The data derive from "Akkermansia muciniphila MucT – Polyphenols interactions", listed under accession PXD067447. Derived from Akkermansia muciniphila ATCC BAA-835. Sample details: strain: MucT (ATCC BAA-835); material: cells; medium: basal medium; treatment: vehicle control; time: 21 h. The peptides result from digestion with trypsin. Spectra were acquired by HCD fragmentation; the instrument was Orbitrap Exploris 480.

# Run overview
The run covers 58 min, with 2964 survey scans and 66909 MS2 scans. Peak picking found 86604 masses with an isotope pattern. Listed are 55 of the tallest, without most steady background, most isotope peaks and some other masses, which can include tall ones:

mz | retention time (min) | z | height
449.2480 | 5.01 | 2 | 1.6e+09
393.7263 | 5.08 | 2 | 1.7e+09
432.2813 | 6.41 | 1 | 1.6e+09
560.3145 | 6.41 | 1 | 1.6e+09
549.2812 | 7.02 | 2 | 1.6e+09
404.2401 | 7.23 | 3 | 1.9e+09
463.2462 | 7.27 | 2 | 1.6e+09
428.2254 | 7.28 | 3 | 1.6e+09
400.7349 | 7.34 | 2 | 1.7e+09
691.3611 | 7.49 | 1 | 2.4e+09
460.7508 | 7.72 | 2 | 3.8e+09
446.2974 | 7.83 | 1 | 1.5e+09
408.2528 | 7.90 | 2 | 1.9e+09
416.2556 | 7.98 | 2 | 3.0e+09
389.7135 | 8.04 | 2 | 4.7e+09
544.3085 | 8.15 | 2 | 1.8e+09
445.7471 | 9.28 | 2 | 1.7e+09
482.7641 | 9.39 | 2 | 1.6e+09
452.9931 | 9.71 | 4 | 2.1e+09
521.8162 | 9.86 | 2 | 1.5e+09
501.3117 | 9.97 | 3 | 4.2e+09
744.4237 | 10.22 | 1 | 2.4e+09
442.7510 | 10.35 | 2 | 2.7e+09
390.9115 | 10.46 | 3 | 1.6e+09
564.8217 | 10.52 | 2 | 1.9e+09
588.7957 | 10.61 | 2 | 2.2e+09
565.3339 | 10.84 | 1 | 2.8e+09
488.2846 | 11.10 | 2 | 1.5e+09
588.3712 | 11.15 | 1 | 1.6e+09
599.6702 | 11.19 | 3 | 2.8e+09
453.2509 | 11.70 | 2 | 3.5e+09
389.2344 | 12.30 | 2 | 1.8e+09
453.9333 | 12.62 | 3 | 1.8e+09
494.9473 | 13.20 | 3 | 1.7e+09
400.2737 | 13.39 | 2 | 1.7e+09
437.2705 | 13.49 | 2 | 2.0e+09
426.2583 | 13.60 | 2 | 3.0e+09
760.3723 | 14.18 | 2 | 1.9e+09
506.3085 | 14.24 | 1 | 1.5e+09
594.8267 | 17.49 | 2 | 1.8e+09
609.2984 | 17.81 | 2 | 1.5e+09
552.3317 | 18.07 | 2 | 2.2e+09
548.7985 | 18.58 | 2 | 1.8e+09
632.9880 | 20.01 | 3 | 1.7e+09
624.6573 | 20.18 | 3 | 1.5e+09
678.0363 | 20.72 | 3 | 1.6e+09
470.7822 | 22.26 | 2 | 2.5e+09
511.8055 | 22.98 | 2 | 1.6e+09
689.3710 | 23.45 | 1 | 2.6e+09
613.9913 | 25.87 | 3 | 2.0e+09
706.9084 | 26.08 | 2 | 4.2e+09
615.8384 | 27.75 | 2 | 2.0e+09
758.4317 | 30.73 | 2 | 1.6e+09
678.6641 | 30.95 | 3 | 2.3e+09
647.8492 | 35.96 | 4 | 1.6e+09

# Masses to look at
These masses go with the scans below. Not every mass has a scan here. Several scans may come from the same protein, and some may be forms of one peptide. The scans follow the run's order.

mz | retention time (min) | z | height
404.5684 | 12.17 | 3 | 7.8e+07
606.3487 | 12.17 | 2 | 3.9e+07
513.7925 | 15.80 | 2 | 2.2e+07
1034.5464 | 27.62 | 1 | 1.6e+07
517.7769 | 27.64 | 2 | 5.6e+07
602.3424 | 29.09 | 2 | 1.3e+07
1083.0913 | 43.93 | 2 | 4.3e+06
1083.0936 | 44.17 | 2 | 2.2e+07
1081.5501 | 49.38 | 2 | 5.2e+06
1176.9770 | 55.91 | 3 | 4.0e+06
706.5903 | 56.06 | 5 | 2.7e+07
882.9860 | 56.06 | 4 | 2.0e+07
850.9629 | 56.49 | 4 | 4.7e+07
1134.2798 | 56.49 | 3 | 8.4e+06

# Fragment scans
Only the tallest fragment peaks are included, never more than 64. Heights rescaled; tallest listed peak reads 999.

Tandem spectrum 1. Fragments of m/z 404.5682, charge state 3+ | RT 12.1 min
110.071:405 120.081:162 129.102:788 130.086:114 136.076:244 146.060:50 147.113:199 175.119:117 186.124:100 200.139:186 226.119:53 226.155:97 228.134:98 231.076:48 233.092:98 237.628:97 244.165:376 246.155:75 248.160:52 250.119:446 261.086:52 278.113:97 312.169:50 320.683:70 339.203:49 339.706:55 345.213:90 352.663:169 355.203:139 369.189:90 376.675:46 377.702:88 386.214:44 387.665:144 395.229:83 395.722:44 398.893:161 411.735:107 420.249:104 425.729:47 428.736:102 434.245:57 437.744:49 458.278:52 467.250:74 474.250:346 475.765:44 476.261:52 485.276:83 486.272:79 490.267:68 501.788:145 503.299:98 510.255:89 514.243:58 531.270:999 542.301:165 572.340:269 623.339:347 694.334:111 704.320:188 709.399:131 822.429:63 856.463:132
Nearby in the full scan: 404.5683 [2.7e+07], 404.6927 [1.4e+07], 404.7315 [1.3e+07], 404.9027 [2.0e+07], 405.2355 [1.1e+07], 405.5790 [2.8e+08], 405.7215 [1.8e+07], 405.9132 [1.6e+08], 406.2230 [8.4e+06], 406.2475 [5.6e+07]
Match: KNIFHGGITPK
Chance of being right: 99%
Peak annotations: imm. H (110.071), imm. F (120.081), y1-18 (129.102), y1-17 (130.086), y1 (147.113), b2-17 (226.119), y2-18 (226.155), int. GGI (228.134), y2 (244.165), b5-17(2+) (312.169), b5(2+) (320.683), b3-17 (339.203), y3 (345.213), y7(2+) (355.203), b7-17(2+) (369.189), b7(2+) (377.702), p-17(3+) (398.893), b8-17(2+) (425.729), y8(2+) (428.736), b8(2+) (434.245), b9-18(2+) (475.765), b9-17(2+) (476.261), y9(2+) (485.276), b4-17 (486.272), b4 (503.299), y10(2+) (542.301), y6 (572.340), y7 (709.399), y8 (856.463)

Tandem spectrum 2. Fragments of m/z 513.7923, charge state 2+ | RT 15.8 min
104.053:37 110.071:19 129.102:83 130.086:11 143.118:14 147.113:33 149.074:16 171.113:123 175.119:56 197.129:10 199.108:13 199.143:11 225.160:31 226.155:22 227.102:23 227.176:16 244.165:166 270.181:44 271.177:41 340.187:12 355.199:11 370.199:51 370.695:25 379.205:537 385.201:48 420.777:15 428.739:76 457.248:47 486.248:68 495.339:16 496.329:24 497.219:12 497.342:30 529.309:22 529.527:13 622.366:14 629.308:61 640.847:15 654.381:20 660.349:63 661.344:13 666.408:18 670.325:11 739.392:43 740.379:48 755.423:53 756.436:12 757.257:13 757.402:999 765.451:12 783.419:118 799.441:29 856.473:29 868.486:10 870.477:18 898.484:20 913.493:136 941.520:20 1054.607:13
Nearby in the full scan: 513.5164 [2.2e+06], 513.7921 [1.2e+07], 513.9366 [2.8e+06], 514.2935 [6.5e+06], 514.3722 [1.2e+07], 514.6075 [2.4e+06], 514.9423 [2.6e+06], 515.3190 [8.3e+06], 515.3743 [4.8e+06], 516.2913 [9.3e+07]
Match: GIFHGGITPK
Chance of being right: 45%
Runners-up: IGFHGGITPK, probability 5%
Peak annotations (top candidate): imm. H (110.071), y1-18 (129.102), y1-17 (130.086), a2 (143.118), y1 (147.113), b2 (171.113), y2-18 (226.155), y2 (244.165), y7(2+) (355.199), y8(2+) (428.739), a8 (755.423), b8 (783.419), y8 (856.473)

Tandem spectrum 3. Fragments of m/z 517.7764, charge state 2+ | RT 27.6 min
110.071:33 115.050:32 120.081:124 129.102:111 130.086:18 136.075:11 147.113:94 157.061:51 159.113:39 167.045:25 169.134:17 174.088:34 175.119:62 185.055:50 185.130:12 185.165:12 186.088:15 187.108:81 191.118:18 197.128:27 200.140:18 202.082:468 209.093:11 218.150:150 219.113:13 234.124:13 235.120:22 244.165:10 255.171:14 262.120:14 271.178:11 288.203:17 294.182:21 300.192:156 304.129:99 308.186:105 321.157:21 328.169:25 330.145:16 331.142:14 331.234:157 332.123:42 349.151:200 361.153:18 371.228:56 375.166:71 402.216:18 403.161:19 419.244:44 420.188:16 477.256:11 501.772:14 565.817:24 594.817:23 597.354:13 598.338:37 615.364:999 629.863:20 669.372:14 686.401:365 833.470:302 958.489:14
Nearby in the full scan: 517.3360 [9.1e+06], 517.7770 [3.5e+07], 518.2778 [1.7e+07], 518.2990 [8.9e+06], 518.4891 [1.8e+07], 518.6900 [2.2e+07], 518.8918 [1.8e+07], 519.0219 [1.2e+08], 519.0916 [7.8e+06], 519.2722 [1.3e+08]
Match: SNFAPVMLR
Chance of being right: 99%
Peak annotations: imm. F (120.081), int. PV-28 (169.134), a2 (174.088), y1 (175.119), b2-17 (185.055), int. FA-28 (191.118), int. PV (197.128), b2 (202.082), int. FA (219.113), int. NF-28 (234.124), int. NF (262.120), y2-17 (271.178), y2 (288.203), y5(2+) (308.186), a3 (321.157), int. PVM (328.169), b3-18 (331.142), b3-17 (332.123), b3 (349.151), y3-17 (402.216), b4-17 (403.161), y3 (419.244), b4 (420.188), y5-17 (598.338), y5 (615.364), y6-17 (669.372), y6 (686.401), y7 (833.470)

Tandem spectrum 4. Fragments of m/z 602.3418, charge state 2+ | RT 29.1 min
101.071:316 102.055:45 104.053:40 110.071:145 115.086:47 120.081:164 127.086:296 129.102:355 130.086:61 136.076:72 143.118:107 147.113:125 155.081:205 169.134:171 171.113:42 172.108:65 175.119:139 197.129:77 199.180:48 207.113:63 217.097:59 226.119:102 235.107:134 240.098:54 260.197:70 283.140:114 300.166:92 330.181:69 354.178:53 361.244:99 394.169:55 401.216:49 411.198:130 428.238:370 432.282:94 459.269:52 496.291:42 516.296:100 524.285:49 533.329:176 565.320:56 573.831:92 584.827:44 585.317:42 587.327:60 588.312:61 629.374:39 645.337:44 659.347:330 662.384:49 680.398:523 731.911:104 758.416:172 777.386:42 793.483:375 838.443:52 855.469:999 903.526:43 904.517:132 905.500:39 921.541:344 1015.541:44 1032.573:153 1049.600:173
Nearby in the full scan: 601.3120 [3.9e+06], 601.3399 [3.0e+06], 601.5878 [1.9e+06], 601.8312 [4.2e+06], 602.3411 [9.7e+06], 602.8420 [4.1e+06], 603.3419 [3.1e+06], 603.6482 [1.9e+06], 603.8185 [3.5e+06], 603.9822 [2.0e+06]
Match: GPQQIFTATLK
Chance of being right: 99%
Peak annotations: imm. Q (101.071), imm. F (120.081), a2 (127.086), y1-18 (129.102), y1-17 (130.086), y1 (147.113), b2 (155.081), int. PQ (226.119), y2 (260.197), b3 (283.140), int. PQQ (354.178), y3 (361.244), b4-17 (394.169), b4 (411.198), y4 (432.282), a5 (496.291), b5 (524.285), y5 (533.329), y10-17(2+) (565.320), y10(2+) (573.831), y6-18 (662.384), y6 (680.398), y7 (793.483), y8-18 (903.526), y8-17 (904.517), y8 (921.541), y9-17 (1032.573), y9 (1049.600)

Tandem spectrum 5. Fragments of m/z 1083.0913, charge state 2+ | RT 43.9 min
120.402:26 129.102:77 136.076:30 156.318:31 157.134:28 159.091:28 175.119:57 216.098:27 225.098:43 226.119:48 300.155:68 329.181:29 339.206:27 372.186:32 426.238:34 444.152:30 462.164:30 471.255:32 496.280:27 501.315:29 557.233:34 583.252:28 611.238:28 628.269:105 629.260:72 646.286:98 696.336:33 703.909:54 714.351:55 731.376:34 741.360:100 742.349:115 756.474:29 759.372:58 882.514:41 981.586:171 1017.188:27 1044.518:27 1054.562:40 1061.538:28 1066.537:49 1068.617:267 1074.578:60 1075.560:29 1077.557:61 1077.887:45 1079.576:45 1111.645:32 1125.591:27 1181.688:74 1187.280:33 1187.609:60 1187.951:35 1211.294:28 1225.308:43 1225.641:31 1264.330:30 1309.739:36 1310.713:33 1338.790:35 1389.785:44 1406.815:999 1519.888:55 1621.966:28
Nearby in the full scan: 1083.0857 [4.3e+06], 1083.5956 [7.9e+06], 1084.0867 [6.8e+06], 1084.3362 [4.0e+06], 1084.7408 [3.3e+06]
Match: LADMNTLPQISPQAALNLVR
Chance of being right: 99%
Peak annotations: a2 (157.134), y1 (175.119), int. NT (216.098), int. PQ (226.119), b3 (300.155), int. NTL (329.181), int. NTLP (426.238), int. DMNT (462.164), y4 (501.315), b6-18 (628.269), b6-17 (629.260), b6 (646.286), y13(2+) (703.909), a7 (731.376), b7-18 (741.360), b7-17 (742.349), y7 (756.474), b7 (759.372), y9 (981.586), y10 (1068.617), p-17(2+) (1074.578), y11 (1181.688), y13-17 (1389.785), y13 (1406.815), y14 (1519.888)

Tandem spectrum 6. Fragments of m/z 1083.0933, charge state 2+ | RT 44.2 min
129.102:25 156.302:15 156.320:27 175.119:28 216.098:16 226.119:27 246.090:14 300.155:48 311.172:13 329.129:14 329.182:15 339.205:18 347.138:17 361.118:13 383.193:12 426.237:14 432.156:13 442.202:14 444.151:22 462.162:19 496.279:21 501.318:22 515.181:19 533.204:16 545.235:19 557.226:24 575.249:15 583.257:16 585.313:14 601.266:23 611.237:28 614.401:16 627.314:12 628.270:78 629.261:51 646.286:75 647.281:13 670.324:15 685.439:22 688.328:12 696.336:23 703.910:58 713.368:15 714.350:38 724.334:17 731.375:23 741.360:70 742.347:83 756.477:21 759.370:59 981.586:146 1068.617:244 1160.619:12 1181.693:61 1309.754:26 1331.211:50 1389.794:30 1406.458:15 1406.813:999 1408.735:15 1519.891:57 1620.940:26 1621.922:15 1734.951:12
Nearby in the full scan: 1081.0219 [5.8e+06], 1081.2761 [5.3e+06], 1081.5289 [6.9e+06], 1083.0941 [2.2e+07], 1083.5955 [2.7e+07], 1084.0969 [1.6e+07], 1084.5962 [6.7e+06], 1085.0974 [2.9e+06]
The same precursor as scan 5 and at about the same time. Recurring here: that scan's y4, y7, y9, y10, y11, y13, y13(2+) and y14.
Match: LADMNTLPQISPQAALNLVR
Chance of being right: 99%
Peak annotations: y1 (175.119), int. NT (216.098), int. PQ (226.119), int. MN (246.090), b3 (300.155), int. NTL-18 (311.172), int. MNT-18 (329.129), int. NTL (329.182), int. LPQ (339.205), int. MNT (347.138), int. DMN (361.118), int. NTLP (426.237), int. ADMN (432.156), int. DMNT (462.162), y4 (501.318), b5 (545.235), y5 (614.401), b6-18 (628.270), b6-17 (629.261), b6 (646.286), y6 (685.439), y13(2+) (703.910), a7 (731.375), b7-18 (741.360), b7-17 (742.347), y7 (756.477), b7 (759.370), y9 (981.586), y10 (1068.617), y11 (1181.693), y12 (1309.754), y13-17 (1389.794), y13 (1406.813), y14 (1519.891), y15 (1620.940)

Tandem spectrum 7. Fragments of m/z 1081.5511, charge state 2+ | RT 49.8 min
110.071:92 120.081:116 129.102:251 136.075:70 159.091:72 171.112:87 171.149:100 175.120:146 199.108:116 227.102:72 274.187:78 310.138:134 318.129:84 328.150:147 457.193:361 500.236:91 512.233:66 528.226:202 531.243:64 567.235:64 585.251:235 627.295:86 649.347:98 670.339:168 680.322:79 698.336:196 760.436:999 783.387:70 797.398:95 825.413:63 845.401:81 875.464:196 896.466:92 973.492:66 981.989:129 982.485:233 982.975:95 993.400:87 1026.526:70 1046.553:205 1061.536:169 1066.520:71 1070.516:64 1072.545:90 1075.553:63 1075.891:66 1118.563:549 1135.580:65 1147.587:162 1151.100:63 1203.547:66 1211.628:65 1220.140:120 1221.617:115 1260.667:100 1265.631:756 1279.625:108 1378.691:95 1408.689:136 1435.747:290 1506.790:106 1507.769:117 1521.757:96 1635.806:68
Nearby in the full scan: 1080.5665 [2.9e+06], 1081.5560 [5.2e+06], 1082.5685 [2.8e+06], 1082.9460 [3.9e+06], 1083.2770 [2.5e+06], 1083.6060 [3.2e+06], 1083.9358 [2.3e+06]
Match: VVPTEEAGIFGWDPEFIVR with an M+1 precursor
Chance of being right: 99%
Peak annotations: imm. F (120.081), imm. W (159.091), int. GI (171.112), a2 (171.149), y1 (175.120), int. PT (199.108), int. PE (227.102), y2 (274.187), int. PTE-18 (310.138), int. PTE (328.150), int. PTEE (457.193), int. PTEEA (528.226), int. PTEEAG (585.251), y6 (760.436), b8 (783.387), y7 (875.464), b9 (896.466), y17(2+) (981.989), y17(2+) isotope (982.485), y8 (1061.536), p-17(2+) (1072.545), y9 (1118.563), y10 (1265.631), y11 (1378.691), y12 (1435.747), y13 (1506.790), y14 (1635.806)

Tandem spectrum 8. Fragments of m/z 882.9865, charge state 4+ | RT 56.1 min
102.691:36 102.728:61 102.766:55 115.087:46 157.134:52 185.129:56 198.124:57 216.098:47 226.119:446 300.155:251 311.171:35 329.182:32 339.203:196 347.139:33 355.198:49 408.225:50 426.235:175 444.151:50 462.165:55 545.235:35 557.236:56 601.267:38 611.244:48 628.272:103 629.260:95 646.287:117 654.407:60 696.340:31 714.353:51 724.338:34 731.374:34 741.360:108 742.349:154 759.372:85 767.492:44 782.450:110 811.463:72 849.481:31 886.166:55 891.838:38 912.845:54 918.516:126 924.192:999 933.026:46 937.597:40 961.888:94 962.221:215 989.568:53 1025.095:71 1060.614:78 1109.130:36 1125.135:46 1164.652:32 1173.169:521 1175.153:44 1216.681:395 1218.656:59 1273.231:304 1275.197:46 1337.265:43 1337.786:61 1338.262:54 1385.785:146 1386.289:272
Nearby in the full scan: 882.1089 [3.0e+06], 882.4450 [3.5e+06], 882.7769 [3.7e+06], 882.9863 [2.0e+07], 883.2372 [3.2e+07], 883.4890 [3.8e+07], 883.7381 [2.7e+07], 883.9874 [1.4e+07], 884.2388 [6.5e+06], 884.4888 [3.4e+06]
Compared with scan 6, this peptide measures about 1363.74 Da heavier. Shared peaks include scan 6's b3, b5, b6 and b7. Shifted by that mass, divided by the ion's charge: scan 6's y13(2+) to 1385.785 (y25(2+) here).
Match: LADMNTLPQISPQAALNLVRNMAEGLLTLHRK
Chance of being right: 99%
Peak annotations: a2 (157.134), b2 (185.129), int. PQ-28 (198.124), int. NT (216.098), int. PQ (226.119), b3 (300.155), int. NTL-18 (311.171), int. NTL (329.182), int. LPQ (339.203), int. MNT (347.139), int. NTLP (426.235), int. DMNT (462.165), b5 (545.235), b6-18 (628.272), b6-17 (629.260), b6 (646.287), y5 (654.407), a7 (731.374), b7-18 (741.360), b7-17 (742.349), b7 (759.372), y6 (767.492), y21(3+) (782.450), y22(3+) (811.463), y24(3+) (891.838), y25(3+) (924.192), y16(2+) (933.026), y8 (937.597), y26(3+) (961.888), y26(3+) isotope (962.221), y17(2+) (989.568), y18(2+) (1025.095), y19(2+) (1060.614), y21-17(2+) (1164.652), y21(2+) (1173.169), y22(2+) (1216.681), y23(2+) (1273.231), y24(2+) (1337.265), y25(2+) (1385.785), y25(2+) isotope (1386.289)

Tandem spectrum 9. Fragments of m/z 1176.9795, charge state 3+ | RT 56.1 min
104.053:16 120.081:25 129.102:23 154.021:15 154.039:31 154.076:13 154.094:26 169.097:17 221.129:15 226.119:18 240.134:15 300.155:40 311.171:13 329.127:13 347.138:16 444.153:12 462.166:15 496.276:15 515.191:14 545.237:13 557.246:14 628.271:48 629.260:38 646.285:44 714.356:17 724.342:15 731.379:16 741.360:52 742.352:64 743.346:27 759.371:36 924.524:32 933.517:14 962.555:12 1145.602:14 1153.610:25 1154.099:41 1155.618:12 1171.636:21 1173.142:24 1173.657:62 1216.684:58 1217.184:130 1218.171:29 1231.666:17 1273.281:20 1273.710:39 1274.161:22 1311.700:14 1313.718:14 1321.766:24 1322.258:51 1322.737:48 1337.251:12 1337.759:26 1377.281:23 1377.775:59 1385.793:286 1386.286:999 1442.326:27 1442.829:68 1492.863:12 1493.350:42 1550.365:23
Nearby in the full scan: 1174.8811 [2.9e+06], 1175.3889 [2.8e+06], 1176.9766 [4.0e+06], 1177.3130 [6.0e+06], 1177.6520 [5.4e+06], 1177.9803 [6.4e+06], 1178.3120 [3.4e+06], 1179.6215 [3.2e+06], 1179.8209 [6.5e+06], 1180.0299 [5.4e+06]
Same neutral mass as scan 8, in a different charge state and at about the same time. Recurring here: that scan's b3, b5, b6, b7, y22(2+), y24(2+) and y25(2+).
Match: LADMNTLPQISPQAALNLVRNMAEGLLTLHRK
Chance of being right: 60%
Peak annotations: imm. M (104.053), y1-18 (129.102), b3 (300.155), int. MNT-18 (329.127), int. MNT (347.138), int. DMNT (462.166), b5 (545.237), b6-18 (628.271), b6-17 (629.260), b6 (646.285), a7 (731.379), b7-18 (741.360), b7-17 (742.352), b7 (759.371), y16-17(2+) (924.524), y22(2+) (1216.684), y22(2+) isotope (1217.184), y24(2+) (1337.251), y24(2+) isotope (1337.759), y25-17(2+) (1377.281), y25-17(2+) isotope (1377.775), y25(2+) (1385.793), y26(2+) (1442.326), y26(2+) isotope (1442.829), y27(2+) (1492.863)

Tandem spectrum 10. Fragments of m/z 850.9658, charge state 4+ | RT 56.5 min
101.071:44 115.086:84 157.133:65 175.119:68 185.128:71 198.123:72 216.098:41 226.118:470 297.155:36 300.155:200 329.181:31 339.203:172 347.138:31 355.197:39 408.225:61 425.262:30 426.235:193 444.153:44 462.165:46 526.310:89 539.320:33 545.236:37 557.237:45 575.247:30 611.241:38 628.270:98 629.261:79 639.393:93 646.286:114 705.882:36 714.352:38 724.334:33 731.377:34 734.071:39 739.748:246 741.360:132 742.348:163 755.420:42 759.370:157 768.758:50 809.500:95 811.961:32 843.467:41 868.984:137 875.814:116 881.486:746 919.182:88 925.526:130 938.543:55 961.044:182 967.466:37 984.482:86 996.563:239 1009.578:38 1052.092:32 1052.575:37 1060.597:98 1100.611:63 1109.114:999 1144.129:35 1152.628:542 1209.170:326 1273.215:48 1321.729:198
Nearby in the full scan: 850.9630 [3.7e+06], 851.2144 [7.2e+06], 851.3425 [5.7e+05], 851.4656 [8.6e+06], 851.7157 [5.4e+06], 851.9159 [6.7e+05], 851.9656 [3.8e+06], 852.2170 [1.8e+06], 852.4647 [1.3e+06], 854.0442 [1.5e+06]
Relative to scan 8, the neutral mass is about 128.08 Da lighter. The peaks in common include scan 8's b2, b3, b5, b6 and b7. Shifted by that mass, divided by the ion's charge: that scan's y8 to 809.500 (y7 here), y16(2+) to 868.984 (y15(2+) here), y17(2+) to 925.526 (y16(2+) here), y18(2+) to 961.044 (y17(2+) here), y19(2+) to 996.563 (y18(2+) here).
Match: LADMNTLPQISPQAALNLVRNMAEGLLTLHR
Chance of being right: 99%
Peak annotations: imm. Q (101.071), a2 (157.133), y1 (175.119), b2 (185.128), int. PQ-28 (198.123), int. NT (216.098), int. PQ (226.118), int. PQA (297.155), b3 (300.155), int. NTL (329.181), int. LPQ (339.203), int. MNT (347.138), y3 (425.262), int. NTLP (426.235), int. DMNT (462.165), y4 (526.310), b5 (545.236), b6-18 (628.270), b6-17 (629.261), y5 (639.393), b6 (646.286), y12(2+) (705.882), a7 (731.377), y20(3+) (739.748), b7-18 (741.360), b7-17 (742.348), y13(2+) (755.420), b7 (759.370), y21(3+) (768.758), y7 (809.500), y14(2+) (811.961), y15(2+) (868.984), y24(3+) (881.486), y25(3+) (919.182), y16(2+) (925.526), y8 (938.543), y17(2+) (961.044), b9 (984.482), y18(2+) (996.563), y9 (1009.578), y19(2+) (1060.597), y20-17(2+) (1100.611), y20(2+) (1109.114), y21-17(2+) (1144.129), y21(2+) (1152.628), y22(2+) (1209.170), y23(2+) (1273.215), y24(2+) (1321.729)

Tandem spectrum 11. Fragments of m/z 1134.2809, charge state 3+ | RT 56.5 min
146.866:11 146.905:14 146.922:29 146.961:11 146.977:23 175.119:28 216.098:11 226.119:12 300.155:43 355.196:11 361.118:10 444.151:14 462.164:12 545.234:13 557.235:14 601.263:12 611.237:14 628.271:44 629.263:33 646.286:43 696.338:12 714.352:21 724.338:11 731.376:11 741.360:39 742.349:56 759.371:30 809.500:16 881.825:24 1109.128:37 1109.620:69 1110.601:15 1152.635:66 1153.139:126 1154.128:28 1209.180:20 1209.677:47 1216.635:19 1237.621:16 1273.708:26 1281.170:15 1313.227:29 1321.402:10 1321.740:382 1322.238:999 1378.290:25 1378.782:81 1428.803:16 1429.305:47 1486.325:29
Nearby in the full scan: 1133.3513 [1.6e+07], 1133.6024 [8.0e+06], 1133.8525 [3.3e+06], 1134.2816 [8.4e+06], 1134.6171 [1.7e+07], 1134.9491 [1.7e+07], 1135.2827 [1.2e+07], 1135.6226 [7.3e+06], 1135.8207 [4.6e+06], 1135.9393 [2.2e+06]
The same neutral mass as scan 10, at another charge and at about the same time. Shared peaks include that scan's b6, b7, y1, y7, y20(2+), y21(2+), y22(2+) and y24(2+).
Match: LADMNTLPQISPQAALNLVRNMAEGLLTLHR
Chance of being right: 90%
Peak annotations: y1 (175.119), b3 (300.155), int. DMN (361.118), int. DMNT (462.164), b5 (545.234), b6-18 (628.271), b6-17 (629.263), b6 (646.286), a7 (731.376), b7-18 (741.360), b7-17 (742.349), b7 (759.371), y7 (809.500), y20(2+) (1109.128), y20(2+) isotope (1109.620), y21(2+) (1152.635), y21(2+) isotope (1153.139), y22(2+) (1209.180), y22(2+) isotope (1209.677), y11-17 (1237.621), y24-17(2+) (1313.227), y24(2+) (1321.740), y24(2+) isotope (1322.238), y25(2+) (1378.290), y26(2+) (1428.803), y26(2+) isotope (1429.305)

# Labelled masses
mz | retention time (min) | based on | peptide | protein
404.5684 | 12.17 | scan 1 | KNIFHGGITPK | Serine/threonine protein kinase (B2UM91)
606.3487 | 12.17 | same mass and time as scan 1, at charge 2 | KNIFHGGITPK | Serine/threonine protein kinase (B2UM91)
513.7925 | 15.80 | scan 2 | GIFHGGITPK (only a guess) | a variant or close relative of Serine/threonine protein kinase (B2UM91), if the peptide is right
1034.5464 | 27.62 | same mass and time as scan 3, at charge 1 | SNFAPVMLR | Serine/threonine protein kinase (B2UM91)
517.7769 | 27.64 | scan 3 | SNFAPVMLR | Serine/threonine protein kinase (B2UM91)
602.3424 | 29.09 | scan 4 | GPQQIFTATLK | Serine/threonine protein kinase (B2UM91)
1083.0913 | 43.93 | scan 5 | LADMNTLPQISPQAALNLVR | Serine/threonine protein kinase (B2UM91)
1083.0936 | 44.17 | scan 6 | LADMNTLPQISPQAALNLVR | Serine/threonine protein kinase (B2UM91)
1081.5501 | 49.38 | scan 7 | VVPTEEAGIFGWDPEFIVR with an M+1 precursor | Serine/threonine protein kinase (B2UM91)
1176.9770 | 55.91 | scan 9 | LADMNTLPQISPQAALNLVRNMAEGLLTLHRK (uncertain) | Serine/threonine protein kinase (B2UM91), if the peptide is right
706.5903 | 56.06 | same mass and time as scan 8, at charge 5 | LADMNTLPQISPQAALNLVRNMAEGLLTLHRK | Serine/threonine protein kinase (B2UM91)
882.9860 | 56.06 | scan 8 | LADMNTLPQISPQAALNLVRNMAEGLLTLHRK | Serine/threonine protein kinase (B2UM91)
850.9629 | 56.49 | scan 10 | LADMNTLPQISPQAALNLVRNMAEGLLTLHR | Serine/threonine protein kinase (B2UM91)
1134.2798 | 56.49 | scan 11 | LADMNTLPQISPQAALNLVRNMAEGLLTLHR | Serine/threonine protein kinase (B2UM91)

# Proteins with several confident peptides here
- Scans 1, 3, 4, 5, 6, 7, 8, 10 and 11: 7 peptides of Serine/threonine protein kinase (Amuc_0196, B2UM91). These scans cover residues 29-67 and 104-145 of its 547 residues. Scans 2 and 9 may belong here too.